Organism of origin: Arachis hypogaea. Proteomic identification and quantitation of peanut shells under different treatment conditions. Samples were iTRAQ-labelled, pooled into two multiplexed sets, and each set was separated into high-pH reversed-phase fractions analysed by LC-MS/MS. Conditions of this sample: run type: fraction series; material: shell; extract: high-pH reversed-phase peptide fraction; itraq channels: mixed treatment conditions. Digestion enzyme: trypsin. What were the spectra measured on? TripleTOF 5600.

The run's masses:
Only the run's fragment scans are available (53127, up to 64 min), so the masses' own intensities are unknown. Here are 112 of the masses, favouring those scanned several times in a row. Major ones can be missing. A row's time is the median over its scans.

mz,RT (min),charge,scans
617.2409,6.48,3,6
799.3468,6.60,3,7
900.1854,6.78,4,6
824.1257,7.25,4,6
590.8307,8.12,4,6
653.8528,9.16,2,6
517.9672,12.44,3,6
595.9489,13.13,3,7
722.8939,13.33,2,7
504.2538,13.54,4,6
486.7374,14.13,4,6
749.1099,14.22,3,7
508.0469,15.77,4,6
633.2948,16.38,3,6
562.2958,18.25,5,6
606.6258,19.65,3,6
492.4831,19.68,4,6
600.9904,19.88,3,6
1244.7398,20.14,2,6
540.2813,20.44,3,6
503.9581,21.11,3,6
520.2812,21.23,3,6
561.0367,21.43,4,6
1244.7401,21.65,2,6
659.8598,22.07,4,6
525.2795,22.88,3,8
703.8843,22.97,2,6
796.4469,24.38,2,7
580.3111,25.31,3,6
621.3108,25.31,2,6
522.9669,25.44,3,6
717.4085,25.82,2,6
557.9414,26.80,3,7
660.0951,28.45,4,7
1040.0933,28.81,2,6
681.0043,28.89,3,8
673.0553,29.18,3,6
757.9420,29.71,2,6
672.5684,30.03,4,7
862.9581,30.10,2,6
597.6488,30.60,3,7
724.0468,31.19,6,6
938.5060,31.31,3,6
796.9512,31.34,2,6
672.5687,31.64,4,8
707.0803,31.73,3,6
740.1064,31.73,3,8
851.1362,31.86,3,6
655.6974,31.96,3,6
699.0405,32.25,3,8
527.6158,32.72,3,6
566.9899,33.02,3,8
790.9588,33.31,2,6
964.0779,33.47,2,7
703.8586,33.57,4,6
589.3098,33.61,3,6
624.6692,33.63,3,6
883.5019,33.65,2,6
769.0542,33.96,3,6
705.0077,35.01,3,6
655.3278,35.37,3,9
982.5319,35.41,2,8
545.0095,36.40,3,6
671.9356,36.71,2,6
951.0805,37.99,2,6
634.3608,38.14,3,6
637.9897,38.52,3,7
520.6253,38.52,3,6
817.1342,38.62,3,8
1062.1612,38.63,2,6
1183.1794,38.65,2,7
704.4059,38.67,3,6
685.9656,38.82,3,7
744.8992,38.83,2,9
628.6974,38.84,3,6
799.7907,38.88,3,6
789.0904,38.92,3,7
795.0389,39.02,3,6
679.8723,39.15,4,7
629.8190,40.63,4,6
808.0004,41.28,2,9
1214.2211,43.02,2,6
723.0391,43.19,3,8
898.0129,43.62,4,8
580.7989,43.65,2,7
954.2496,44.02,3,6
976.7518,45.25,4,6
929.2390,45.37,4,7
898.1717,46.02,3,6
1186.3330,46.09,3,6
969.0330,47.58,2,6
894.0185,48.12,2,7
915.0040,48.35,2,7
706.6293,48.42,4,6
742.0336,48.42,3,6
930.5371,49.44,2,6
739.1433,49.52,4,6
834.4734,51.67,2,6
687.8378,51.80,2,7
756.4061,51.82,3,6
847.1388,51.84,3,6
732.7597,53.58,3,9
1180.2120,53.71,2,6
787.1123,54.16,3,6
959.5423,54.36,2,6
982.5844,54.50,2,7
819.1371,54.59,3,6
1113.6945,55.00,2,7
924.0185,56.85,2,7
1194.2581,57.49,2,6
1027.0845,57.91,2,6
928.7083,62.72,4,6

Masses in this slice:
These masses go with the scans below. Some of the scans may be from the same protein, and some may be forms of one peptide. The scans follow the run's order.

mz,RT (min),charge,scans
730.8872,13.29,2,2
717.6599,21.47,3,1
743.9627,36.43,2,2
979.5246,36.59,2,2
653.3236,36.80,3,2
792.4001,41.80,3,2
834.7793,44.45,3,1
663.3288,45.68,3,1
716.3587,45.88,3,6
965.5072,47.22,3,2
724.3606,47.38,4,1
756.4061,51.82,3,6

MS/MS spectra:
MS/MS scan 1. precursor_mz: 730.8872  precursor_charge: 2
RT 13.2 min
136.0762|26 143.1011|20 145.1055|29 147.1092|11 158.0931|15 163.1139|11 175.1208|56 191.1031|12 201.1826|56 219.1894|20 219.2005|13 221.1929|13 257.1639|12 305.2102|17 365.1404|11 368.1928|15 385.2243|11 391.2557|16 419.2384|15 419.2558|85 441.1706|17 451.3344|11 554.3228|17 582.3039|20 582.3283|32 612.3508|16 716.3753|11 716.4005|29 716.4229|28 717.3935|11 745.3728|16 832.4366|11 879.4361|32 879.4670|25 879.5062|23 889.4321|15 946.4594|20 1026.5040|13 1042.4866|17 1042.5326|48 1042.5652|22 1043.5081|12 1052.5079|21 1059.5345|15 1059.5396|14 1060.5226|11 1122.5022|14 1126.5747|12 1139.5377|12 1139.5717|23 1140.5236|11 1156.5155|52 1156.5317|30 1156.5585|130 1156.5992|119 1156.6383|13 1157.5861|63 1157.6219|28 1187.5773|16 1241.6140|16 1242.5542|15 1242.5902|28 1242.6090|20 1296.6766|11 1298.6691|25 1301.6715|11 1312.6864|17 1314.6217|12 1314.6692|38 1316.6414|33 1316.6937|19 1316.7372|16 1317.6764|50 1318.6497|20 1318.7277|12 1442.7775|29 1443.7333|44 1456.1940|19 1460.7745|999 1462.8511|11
Proposed sequence: (itraq8)-NYYSNLQVR
Chance of being right: 99%
Lower-ranked matches: none
Peak assignments: 1460.7745 parent | 419.2558 b1 | 175.1208 y1 | 1042.5326 y8 | 582.3283 b2 | 716.4005 y6 | 136.0762 imm. Y | 879.4670 y7 | 946.4594 b5 | 305.2102 tag ion | 554.3228 a2 | 745.3728 b3 | 612.3508 y5-17 | 1187.5773 b7 | 391.2557 a1 | 158.0931 y1-17 | 1059.5396 b6 | 257.1639 y2-17 | 717.3935 a3 | 385.2243 y3-17

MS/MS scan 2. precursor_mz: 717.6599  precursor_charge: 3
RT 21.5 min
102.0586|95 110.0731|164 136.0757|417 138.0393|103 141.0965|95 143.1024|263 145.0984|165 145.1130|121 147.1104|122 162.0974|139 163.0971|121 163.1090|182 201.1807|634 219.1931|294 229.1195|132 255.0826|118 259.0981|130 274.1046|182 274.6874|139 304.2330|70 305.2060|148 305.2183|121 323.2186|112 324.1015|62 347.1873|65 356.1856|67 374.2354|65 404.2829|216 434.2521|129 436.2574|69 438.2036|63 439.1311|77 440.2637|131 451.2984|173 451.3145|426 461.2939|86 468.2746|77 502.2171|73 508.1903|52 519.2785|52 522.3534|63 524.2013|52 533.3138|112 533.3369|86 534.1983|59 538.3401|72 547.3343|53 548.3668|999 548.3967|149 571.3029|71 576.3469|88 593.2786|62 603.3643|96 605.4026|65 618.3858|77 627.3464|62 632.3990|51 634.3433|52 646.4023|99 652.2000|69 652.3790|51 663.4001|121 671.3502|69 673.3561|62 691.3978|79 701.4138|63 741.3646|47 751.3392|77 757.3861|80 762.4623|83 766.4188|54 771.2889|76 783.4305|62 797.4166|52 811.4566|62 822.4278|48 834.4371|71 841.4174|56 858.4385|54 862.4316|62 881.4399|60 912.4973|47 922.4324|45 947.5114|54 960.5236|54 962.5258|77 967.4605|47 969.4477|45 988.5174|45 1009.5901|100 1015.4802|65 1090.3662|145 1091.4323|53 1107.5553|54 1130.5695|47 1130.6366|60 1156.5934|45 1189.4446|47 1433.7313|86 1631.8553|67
Proposed sequence: YC(cam)DGSSFTGDVEAVDPK(itraq8)
Chance of being right: 99%
Lower-ranked matches: none
Peak assignments: 548.3668 y2 | 451.3145 y1 | 136.0757 imm. Y | 1090.3662 b10 | 274.6874 y2^2 | 663.4001 y3 | 762.4623 y4 | 439.1311 b3 | 962.5258 y6 | 652.2000 b6-18 | 324.1015 b2 | 1189.4446 b11

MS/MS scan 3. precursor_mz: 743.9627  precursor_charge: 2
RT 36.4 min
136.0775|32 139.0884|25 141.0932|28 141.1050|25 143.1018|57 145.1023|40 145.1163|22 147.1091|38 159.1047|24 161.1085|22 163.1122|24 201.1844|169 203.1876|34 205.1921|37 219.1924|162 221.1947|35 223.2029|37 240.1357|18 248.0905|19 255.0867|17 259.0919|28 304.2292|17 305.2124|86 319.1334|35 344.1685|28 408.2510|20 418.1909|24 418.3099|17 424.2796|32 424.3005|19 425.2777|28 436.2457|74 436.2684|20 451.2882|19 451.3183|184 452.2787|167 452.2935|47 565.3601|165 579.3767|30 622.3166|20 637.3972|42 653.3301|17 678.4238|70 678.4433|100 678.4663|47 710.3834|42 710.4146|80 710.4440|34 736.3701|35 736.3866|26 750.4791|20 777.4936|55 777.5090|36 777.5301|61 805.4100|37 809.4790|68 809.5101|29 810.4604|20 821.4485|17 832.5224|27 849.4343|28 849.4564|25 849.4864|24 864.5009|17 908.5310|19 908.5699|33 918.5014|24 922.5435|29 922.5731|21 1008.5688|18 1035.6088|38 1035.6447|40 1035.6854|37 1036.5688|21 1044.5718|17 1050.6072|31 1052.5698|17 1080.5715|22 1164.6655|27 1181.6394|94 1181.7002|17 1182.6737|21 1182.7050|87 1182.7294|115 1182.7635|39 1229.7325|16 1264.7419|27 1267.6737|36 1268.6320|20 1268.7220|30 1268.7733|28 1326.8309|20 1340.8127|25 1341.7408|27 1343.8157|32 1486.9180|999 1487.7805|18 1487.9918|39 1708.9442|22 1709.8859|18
Proposed sequence: (itraq8)-FLLVMQK(itraq8)
Chance of being right: 75%
Lower-ranked matches: none
Peak assignments: 1486.9180 parent | 451.3183 y1 | 452.2787 b1 | 565.3601 b2 | 678.4433 b3 | 305.2124 tag ion | 710.4146 y3 | 809.4790 y4 | 1035.6447 y6 | 777.5090 b4 | 908.5699 b5 | 424.2796 a1 | 579.3767 y2 | 922.5731 y5

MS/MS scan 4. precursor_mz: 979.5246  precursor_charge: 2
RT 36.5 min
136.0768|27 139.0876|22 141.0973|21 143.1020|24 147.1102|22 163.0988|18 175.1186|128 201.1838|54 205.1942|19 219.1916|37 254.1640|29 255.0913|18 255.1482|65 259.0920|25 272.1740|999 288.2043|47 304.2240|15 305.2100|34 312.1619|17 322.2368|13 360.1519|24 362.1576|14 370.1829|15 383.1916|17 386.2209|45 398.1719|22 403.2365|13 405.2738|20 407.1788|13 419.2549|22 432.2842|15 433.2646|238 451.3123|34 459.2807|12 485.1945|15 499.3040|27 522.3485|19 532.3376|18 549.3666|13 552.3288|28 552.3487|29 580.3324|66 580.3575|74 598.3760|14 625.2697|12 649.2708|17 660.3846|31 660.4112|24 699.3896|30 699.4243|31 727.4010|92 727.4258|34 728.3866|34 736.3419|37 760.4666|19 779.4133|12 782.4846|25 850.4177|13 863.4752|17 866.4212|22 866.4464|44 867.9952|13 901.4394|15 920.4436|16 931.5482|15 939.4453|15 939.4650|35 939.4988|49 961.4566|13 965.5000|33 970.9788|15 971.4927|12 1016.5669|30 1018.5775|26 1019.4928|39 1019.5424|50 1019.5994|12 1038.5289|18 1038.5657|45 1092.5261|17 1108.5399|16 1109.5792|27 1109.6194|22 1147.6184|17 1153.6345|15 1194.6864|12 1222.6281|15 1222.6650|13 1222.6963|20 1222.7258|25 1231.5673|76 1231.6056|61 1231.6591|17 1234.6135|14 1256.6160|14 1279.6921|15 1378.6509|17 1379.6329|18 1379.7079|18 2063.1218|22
Proposed sequence: (itraq8)-QFFPDVAIGYEDPR
Chance of being right: 99%
Lower-ranked matches: none
Peak assignments: 272.1740 y2 | 433.2646 b1 | 175.1186 y1 | 727.4010 b3 | 580.3324 b2 | 255.1482 y2-17 | 1231.6056 y11 | 939.4988 b5 | 1038.5657 b6 | 1019.4928 y9 | 305.2100 tag ion | 699.4243 a3 | 552.3487 a2 | 1109.5792 b7 | 136.0768 imm. Y | 360.1519 int. FPD | 405.2738 a1 | 383.1916 int. PDVA | 1378.6509 y12 | 920.4436 y8 | 970.9788 parent-17^2 | 1279.6921 b9 | 1222.6650 b8

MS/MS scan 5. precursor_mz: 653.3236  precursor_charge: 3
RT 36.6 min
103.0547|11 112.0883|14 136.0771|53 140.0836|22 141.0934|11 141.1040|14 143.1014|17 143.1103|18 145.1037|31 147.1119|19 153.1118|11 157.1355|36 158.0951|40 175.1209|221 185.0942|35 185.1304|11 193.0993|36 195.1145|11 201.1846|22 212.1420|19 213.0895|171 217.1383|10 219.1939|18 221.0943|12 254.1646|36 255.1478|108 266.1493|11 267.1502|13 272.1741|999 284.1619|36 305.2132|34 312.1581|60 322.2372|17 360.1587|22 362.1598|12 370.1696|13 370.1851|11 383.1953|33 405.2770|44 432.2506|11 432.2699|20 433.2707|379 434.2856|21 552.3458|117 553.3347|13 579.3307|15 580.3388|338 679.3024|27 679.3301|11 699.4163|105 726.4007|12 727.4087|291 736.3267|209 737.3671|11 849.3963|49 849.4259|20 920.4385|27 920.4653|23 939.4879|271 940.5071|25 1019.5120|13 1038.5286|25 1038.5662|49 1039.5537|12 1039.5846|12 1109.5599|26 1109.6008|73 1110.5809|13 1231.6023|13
Same neutral mass as scan 4, at another charge and at about the same time. The peaks in common include that scan's b5, b6, b7, y1, y2, y8, y9 and y11.
Proposed sequence: (itraq8)-QFFPDVAIGYEDPR
Chance of being right: 99%
Lower-ranked matches: none
Peak assignments: 272.1741 y2 | 433.2707 b1 | 580.3388 b2 | 727.4087 b3 | 939.4879 b5 | 175.1209 y1 | 736.3267 y6 | 552.3458 a2 | 255.1478 y2-17 | 699.4163 a3 | 1109.6008 b7 | 312.1581 int. PDV | 136.0771 imm. Y | 1038.5662 b6 | 849.3963 y7 | 405.2770 a1 | 158.0951 y1-17 | 157.1355 int. AI-28 | 193.0993 int. GY-28 | 185.0942 y3-18^2 | 305.2132 tag ion | 383.1953 int. PDVA | 679.3024 y5 | 920.4385 y8 | 360.1587 y6-17^2 | 112.0883 imm. R-17 | 1019.5120 y9 | 370.1696 y3-17 | 1231.6023 y11 | 221.0943 int. GY | 185.1304 int. AI

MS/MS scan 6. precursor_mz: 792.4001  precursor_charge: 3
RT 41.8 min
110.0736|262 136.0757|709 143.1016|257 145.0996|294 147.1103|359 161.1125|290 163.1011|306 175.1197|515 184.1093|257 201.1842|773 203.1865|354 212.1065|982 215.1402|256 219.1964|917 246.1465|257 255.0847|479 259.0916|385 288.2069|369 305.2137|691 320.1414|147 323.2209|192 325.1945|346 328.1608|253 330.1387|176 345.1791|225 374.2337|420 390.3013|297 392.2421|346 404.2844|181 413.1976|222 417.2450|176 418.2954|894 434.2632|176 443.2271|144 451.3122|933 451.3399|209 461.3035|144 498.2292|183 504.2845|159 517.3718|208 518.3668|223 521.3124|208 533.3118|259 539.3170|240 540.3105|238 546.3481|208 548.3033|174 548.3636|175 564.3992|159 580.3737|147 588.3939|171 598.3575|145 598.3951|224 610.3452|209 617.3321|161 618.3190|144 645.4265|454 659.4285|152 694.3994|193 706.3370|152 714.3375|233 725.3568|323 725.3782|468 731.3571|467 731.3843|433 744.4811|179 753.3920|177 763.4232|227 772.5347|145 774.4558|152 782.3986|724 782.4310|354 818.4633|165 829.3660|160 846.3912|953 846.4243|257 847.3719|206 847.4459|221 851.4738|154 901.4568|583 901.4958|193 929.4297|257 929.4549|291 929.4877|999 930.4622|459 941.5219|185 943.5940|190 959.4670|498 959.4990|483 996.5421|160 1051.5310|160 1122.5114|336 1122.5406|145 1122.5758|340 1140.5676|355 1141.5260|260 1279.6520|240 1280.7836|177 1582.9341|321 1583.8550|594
Proposed sequence: (itraq8)-SFADGFPNIYIN(deam)NAEELR
Chance of being right: 95%
Lower-ranked matches: none
Peak assignments: 846.3912 y7 | 782.3986 b5 | 136.0757 imm. Y | 305.2137 tag ion | 175.1197 y1 | 959.4670 y8 | 725.3782 b4 | 731.3571 y6 | 288.2069 y2 | 1140.5676 b8 | 392.2421 b1 | 929.4549 b6 | 539.3170 b2 | 714.3375 y6-17 | 610.3452 b3 | 521.3124 b2-18 | 417.2450 y3 | 617.3321 y5 | 829.3660 y7-17 | 504.2845 int. NIYI | 1122.5406 y9 | 618.3190 y10^2

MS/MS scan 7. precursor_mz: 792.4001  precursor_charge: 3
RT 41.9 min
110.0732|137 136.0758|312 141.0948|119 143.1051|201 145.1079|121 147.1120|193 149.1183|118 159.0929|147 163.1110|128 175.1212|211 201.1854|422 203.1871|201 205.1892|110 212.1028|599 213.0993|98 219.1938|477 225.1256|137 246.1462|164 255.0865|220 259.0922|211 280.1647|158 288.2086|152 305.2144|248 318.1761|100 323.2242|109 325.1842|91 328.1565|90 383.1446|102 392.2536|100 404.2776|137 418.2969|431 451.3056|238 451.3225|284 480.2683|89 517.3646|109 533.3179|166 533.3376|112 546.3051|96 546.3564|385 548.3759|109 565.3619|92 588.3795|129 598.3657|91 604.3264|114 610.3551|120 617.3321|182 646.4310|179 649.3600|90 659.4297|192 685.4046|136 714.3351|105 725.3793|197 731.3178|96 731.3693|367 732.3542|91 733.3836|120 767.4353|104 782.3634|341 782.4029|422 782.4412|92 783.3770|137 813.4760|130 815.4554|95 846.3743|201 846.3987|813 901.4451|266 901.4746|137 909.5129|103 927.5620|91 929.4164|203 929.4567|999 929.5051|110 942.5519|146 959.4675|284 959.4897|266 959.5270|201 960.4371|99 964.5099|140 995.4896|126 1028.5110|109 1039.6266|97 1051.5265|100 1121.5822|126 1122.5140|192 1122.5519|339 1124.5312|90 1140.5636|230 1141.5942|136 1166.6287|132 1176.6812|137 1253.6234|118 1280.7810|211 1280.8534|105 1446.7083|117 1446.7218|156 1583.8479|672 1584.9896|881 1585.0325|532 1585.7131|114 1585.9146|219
Same precursor as scan 6 and at about the same time. The peaks in common include that scan's b6, b8, y1, y2, y5, y6, y7 and y9.
Proposed sequence: (itraq8)-SFADGFPNIYIN(deam)NAEELR
Chance of being right: 90%
Lower-ranked matches: (itraq8)-SFADGFPNIYINN(deam)AEELR (10%)
These differ only in where the modification sits.
Peak assignments for the first candidate: 929.4567 b6 | 846.3987 y7 | 782.4029 b5 | 731.3693 y6 | 1122.5519 y9 | 136.0758 imm. Y | 959.4897 y8 | 305.2144 tag ion | 1140.5636 b8 | 175.1212 y1 | 725.3793 b4 | 617.3321 y5 | 1446.7218 y12 | 288.2086 y2 | 901.4746 a6 | 610.3551 b3 | 1253.6234 b9 | 714.3351 y6-17

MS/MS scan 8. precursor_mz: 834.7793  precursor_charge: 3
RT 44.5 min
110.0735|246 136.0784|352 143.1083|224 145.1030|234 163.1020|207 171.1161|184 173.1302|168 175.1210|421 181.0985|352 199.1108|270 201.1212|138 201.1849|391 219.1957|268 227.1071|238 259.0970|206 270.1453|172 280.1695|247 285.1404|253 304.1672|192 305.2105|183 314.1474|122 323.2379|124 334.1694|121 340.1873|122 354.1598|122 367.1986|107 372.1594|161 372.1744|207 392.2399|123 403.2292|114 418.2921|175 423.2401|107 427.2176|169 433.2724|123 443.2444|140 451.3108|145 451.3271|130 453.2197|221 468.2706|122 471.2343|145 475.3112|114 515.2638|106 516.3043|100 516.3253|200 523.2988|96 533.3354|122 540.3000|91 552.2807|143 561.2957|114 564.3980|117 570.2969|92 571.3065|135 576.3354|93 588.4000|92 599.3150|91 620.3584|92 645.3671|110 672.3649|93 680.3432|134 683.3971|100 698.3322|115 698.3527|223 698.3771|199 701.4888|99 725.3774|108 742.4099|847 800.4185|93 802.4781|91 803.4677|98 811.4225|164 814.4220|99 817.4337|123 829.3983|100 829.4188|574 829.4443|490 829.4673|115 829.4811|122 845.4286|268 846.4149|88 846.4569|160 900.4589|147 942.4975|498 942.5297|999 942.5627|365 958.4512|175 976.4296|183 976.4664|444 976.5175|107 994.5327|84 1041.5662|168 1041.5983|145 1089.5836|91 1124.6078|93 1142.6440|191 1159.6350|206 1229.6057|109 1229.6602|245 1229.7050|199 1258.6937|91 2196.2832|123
Proposed sequence: FHSVVQFMPTVSTVLSPEIVER
Chance of being right: 99%
Lower-ranked matches: none
Peak assignments: 942.5297 y8 | 742.4099 y6 | 829.4443 y7 | 976.4664 b8 | 175.1210 y1 | 845.4286 b7 | 110.0735 imm. H | 1229.6602 y11 | 698.3527 b6 | 453.2197 b4-18 | 304.1672 y2 | 1142.6440 y10 | 958.4512 b8-18 | 427.2176 int. LSPE | 811.4225 y7-18 | 372.1594 b3 | 471.2343 b4 | 1041.5983 y9 | 680.3432 b6-18 | 817.4337 a7 | 354.1598 b3-18 | 340.1873 int. PEI | 403.2292 y3 | 645.3671 y5 | 725.3774 y6-17 | 516.3043 y4 | 570.2969 b5

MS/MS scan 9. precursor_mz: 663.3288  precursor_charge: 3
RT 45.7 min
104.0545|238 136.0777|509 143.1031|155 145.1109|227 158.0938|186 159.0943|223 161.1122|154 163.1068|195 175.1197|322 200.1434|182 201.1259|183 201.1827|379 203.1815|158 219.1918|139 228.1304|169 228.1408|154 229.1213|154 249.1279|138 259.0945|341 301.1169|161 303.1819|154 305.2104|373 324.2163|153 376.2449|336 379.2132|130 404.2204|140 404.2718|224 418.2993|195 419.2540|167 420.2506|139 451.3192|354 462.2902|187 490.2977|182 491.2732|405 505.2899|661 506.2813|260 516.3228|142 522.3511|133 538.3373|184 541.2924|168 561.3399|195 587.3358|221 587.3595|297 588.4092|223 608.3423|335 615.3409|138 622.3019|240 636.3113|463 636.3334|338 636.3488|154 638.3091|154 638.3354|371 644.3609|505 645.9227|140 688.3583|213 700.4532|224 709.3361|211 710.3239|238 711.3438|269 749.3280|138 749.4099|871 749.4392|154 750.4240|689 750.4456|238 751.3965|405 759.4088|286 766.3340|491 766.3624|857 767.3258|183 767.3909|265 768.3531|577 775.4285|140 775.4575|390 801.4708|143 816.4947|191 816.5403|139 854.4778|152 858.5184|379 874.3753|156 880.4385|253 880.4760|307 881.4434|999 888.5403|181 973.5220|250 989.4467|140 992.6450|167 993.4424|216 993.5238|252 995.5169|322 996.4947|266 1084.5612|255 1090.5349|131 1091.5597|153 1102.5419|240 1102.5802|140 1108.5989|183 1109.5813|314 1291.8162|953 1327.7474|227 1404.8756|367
Proposed sequence: (itraq8)-GEM(ox)LMLNIGSMSTGAR
Chance of being right: 99%
Lower-ranked matches: none
Peak assignments: 766.3624 y8 | 491.2732 b2 | 751.3965 b4 | 175.1197 y1 | 995.5169 b6 | 1109.5813 b7 | 622.3019 y6 | 104.0545 imm. M | 709.3361 y7 | 158.0938 y1-17 | 303.1819 y3 | 638.3091 b3 | 1091.5597 b7-18 | 404.2204 y4 | 749.3280 y8-17

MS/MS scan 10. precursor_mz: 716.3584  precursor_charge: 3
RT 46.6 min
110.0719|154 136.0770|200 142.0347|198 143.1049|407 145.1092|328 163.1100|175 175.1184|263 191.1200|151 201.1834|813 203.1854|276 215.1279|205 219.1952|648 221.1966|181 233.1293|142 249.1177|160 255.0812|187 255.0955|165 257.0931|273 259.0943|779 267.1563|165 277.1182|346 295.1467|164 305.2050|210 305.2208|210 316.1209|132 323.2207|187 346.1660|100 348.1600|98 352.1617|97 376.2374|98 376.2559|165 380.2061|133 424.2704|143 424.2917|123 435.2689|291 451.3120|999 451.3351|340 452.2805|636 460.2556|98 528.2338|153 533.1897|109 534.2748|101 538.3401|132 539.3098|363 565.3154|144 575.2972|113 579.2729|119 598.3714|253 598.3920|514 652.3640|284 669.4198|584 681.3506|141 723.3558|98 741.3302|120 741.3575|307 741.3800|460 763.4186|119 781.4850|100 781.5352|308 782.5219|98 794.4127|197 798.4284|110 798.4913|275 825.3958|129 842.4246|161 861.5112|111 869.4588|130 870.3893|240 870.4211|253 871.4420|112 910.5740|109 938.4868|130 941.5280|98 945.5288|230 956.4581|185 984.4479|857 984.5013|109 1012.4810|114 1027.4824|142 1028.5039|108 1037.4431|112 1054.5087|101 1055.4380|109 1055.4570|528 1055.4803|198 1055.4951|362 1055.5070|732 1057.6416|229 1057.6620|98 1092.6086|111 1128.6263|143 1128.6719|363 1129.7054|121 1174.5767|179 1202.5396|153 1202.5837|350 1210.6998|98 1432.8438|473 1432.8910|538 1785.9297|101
Proposed sequence: (itraq8)-FSSDENAFFEAFK(itraq8)
Chance of being right: 99%
Lower-ranked matches: none
Peak assignments: 451.3120 y1 | 984.4479 b6 | 452.2805 b1 | 669.4198 y3 | 598.3920 y2 | 741.3800 b4 | 539.3098 b2 | 1055.4951 b7 | 1202.5837 b8 | 870.4211 b5 | 945.5288 y5 | 956.4581 a6 | 842.4246 a5 | 424.2917 a1 | 1092.6086 y6 | 723.3558 b4-18

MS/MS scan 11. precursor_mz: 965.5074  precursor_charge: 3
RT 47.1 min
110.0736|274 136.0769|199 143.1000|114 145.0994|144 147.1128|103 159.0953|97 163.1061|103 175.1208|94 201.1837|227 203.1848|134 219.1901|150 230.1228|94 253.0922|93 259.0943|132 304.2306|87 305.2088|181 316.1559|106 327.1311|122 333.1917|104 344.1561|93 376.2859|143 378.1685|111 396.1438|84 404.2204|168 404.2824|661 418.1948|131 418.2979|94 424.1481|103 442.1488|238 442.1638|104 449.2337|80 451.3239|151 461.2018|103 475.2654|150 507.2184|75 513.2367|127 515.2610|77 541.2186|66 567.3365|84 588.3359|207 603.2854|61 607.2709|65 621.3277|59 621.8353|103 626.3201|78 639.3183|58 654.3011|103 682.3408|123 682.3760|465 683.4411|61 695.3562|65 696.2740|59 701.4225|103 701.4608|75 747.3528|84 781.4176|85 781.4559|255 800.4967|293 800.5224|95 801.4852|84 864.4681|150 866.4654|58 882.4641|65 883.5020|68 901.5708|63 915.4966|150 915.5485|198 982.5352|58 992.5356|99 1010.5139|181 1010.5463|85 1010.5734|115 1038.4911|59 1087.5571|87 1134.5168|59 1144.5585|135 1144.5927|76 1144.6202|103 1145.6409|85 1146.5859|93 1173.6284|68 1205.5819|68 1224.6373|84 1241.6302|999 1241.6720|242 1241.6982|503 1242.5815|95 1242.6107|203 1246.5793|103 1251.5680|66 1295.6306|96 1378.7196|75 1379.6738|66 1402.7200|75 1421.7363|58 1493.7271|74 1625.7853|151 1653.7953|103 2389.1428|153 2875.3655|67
Proposed sequence: (itraq8)-VYDVTQYLDDHPGGDDVILAATGR
Chance of being right: 99%
Lower-ranked matches: none
Peak assignments: 1241.6302 y13 | 404.2824 b1 | 682.3760 b3 | 800.4967 y8 | 110.0736 imm. H | 588.3359 y6 | 136.0769 imm. Y | 404.2204 y4 | 475.2654 y5 | 864.4681 b5-18 | 376.2859 a1 | 327.1311 int. PGGD | 316.1559 y3-17 | 333.1917 y3 | 701.4225 y7 | 1653.7953 b11 | 992.5356 b6-18 | 175.1208 y1 | 1087.5571 y11 | 1010.5463 b6 | 567.3365 b2 | 1224.6373 y13-17 | 1144.5927 y12 | 1378.7196 y14 | 1493.7271 y15 | 1173.6284 b7 | 621.3277 y13^2

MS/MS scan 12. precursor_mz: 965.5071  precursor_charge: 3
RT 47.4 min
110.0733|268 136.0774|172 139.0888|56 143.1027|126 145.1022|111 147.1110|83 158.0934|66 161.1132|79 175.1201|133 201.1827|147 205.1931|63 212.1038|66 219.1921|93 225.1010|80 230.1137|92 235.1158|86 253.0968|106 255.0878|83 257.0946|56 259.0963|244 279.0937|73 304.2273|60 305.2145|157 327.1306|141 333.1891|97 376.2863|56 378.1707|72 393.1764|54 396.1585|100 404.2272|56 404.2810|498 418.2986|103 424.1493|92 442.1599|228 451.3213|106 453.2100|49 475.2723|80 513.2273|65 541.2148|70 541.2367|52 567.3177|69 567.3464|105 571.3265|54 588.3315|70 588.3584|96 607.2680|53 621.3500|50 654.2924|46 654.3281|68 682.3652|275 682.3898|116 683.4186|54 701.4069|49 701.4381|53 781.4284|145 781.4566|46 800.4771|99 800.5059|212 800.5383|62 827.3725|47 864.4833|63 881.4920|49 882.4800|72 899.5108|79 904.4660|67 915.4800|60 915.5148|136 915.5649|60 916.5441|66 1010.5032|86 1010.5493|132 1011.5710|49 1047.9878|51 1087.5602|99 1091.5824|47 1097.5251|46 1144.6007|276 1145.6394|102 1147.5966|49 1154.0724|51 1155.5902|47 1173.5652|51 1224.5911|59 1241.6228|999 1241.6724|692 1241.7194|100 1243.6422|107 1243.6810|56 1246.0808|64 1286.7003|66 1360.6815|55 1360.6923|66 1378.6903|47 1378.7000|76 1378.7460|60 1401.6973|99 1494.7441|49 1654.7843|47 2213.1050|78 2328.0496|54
Same precursor as scan 11 and at about the same time. Recurring here: scan 11's y1, y3, y4, y7, y8, y11, y12 and y14.
Proposed sequence: (itraq8)-VYDVTQYLDDHPGGDDVILAATGR
Chance of being right: 99%
Lower-ranked matches: none
Peak assignments: 1241.6724 y13 | 404.2810 b1 | 1144.6007 y12 | 682.3652 b3 | 110.0733 imm. H | 442.1599 int. PGGDD | 800.5059 y8 | 136.0774 imm. Y | 305.2145 tag ion | 781.4284 b4 | 327.1306 int. PGGD | 915.5148 y9 | 175.1201 y1 | 1010.5493 b6 | 567.3464 b2 | 1087.5602 y11 | 1401.6973 b9 | 333.1891 y3 | 230.1137 int. TQ | 2213.1050 y21 | 1378.7000 y14 | 882.4800 b5 | 378.1707 int. YDV | 1286.7003 b8 | 1360.6923 y14-18 | 158.0934 y1-17 | 212.1038 int. PGG | 1246.0808 y23^2 | 864.4833 b5-18 | 376.2863 a1 | 404.2272 y4 | 1360.6815 b23^2 | 393.1764 int. TQY | 571.3265 y6-17 | 683.4186 y7-18 | 701.4381 y7 | 1154.0724 b18^2 | 1047.9878 b16^2 | 1155.5902 b7-18 | 1097.5251 b17^2

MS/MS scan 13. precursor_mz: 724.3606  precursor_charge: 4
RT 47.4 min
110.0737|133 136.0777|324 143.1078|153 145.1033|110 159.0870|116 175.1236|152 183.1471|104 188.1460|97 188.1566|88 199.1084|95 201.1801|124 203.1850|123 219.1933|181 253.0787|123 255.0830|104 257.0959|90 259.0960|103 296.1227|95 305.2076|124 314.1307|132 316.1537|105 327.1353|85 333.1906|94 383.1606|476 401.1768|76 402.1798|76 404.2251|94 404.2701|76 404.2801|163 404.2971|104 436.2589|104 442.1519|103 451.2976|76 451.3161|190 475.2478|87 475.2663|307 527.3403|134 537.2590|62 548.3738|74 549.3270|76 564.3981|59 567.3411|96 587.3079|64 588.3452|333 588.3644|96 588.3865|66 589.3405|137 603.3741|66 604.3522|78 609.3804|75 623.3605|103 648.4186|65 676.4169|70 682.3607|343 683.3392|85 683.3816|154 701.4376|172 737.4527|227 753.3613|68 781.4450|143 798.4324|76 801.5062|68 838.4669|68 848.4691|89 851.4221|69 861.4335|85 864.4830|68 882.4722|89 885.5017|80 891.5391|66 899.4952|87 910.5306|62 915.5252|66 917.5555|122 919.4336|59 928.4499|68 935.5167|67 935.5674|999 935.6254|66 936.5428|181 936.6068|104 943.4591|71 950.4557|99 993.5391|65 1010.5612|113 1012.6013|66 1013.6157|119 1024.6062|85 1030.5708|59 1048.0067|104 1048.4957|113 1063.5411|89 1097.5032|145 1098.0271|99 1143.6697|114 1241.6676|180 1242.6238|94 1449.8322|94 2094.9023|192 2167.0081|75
The same neutral mass as scan 12, in a different charge state and at about the same time. Recurring here: scan 12's b5, b6, b17^2, y3, y4, y7, y9 and y13.
Proposed sequence: (itraq8)-VYDVTQYLDDHPGGDDVILAATGR
Chance of being right: 99%
Lower-ranked matches: none
Peak assignments: 682.3607 b3 | 588.3452 y6 | 136.0777 imm. Y | 475.2663 y5 | 1241.6676 y13 | 701.4376 y7 | 404.2801 b1 | 1097.5032 b17^2 | 781.4450 b4 | 110.0737 imm. H | 1048.4957 y20-18^2 | 1010.5612 b6 | 316.1537 int. DVT | 1098.0271 y21-18^2 | 567.3411 b2 | 333.1906 y3 | 404.2251 y4 | 882.4722 b5 | 861.4335 y17^2 | 549.3270 b2-18 | 864.4830 b5-18 | 915.5252 y9 | 993.5391 b6-17 | 1030.5708 y10

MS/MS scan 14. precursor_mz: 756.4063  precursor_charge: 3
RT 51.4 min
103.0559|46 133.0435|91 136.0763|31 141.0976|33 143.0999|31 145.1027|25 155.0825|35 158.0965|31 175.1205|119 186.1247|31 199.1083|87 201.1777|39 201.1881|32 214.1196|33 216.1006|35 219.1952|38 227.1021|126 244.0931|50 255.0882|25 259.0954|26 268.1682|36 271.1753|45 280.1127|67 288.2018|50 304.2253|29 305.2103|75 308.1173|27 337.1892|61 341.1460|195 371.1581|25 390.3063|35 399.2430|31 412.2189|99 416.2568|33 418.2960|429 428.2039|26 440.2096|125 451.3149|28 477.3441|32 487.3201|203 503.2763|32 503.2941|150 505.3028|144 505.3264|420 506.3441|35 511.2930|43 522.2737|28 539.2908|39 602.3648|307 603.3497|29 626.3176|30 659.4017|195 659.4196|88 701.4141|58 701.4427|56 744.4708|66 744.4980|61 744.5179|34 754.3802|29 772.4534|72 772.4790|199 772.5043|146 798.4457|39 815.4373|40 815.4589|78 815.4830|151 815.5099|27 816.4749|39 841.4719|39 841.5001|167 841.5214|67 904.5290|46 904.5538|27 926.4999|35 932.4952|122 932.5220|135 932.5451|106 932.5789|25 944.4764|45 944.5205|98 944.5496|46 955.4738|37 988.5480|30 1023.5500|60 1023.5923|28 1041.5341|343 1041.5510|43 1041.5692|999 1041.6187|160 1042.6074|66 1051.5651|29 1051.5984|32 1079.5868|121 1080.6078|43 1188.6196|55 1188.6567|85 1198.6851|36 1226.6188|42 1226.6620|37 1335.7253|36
Proposed sequence: (itraq8)-LSPGLC(cam)FFPENVVSQIR
Chance of being right: 99%
Lower-ranked matches: none
Peak assignments: 1041.5692 y9 | 418.2960 b1 | 505.3264 b2 | 602.3648 y5 | 487.3201 b2-18 | 772.4790 b5 | 341.1460 int. PEN | 659.4017 b4 | 815.4830 y7 | 503.2941 y4 | 932.5220 b6 | 227.1021 int. PE | 1079.5868 b7 | 175.1205 y1 | 944.5205 y8 | 133.0435 imm. C(cam) | 199.1083 int. PE-28 | 305.2103 tag ion | 744.4980 a5 | 1023.5500 y9-18 | 701.4427 y6 | 1188.6196 y10 | 244.0931 int. EN | 288.2018 y2 | 904.5290 a6 | 271.1753 y2-17 | 798.4457 y7-17 | 1226.6620 b8 | 1335.7253 y11 | 268.1682 int. PGL | 390.3063 a1 | 926.4999 y8-18 | 155.0825 int. PG | 214.1196 int. NV | 416.2568 y3 | 1051.5984 a7 | 186.1247 int. NV-28 | 399.2430 y3-17 | 626.3176 int. PENVVS

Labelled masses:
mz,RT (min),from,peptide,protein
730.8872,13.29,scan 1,(itraq8)-NYYSNLQVR,Peroxidase (A0A445DIR8)
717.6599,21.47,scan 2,YC(cam)DGSSFTGDVEAVDPK(itraq8),Pectin acetylesterase (A0A444WW48)
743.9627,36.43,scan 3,(itraq8)-FLLVMQK(itraq8) (uncertain),"30S ribosomal protein S8, chloroplastic (A0A444XVM3), if the peptide is right"
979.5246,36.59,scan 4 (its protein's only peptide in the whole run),(itraq8)-QFFPDVAIGYEDPR,spermidine synthase (A0A444Z6Q9) (rests on one peptide)
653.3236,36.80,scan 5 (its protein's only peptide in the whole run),(itraq8)-QFFPDVAIGYEDPR,spermidine synthase (A0A444Z6Q9) (rests on one peptide)
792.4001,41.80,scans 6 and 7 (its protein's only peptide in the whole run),(itraq8)-SFADGFPNIYIN(deam)NAEELR,ribose-phosphate diphosphokinase (A0A444YEU5) (rests on one peptide)
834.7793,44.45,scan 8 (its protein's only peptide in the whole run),FHSVVQFMPTVSTVLSPEIVER,ATP synthase subunit gamma (A0A445B3M2) (rests on one peptide)
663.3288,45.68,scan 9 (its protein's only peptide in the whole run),(itraq8)-GEM(ox)LMLNIGSMSTGAR,protein-synthesizing GTPase (A0A445DP66) (rests on one peptide)
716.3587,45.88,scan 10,(itraq8)-FSSDENAFFEAFK(itraq8),Peroxidase (A0A445DIR8)
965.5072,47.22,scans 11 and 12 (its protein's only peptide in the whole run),(itraq8)-VYDVTQYLDDHPGGDDVILAATGR,Cytochrome b5 heme-binding domain-containing protein (A0A445D573) (rests on one peptide)
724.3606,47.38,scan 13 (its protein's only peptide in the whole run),(itraq8)-VYDVTQYLDDHPGGDDVILAATGR,Cytochrome b5 heme-binding domain-containing protein (A0A445D573) (rests on one peptide)
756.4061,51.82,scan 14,(itraq8)-LSPGLC(cam)FFPENVVSQIR,Pectin acetylesterase (A0A444WW48)

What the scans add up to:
- Scans 1 and 10: 2 peptides of Peroxidase (Ahy_A04g020871, A0A445DIR8). These scans cover residues 265-273 and 298-310 of its 358 residues.
- Scans 2 and 14: 2 peptides of Pectin acetylesterase (Ahy_B10g100318, A0A444WW48). These scans cover residues 123-139 and 243-259 of its 399 residues.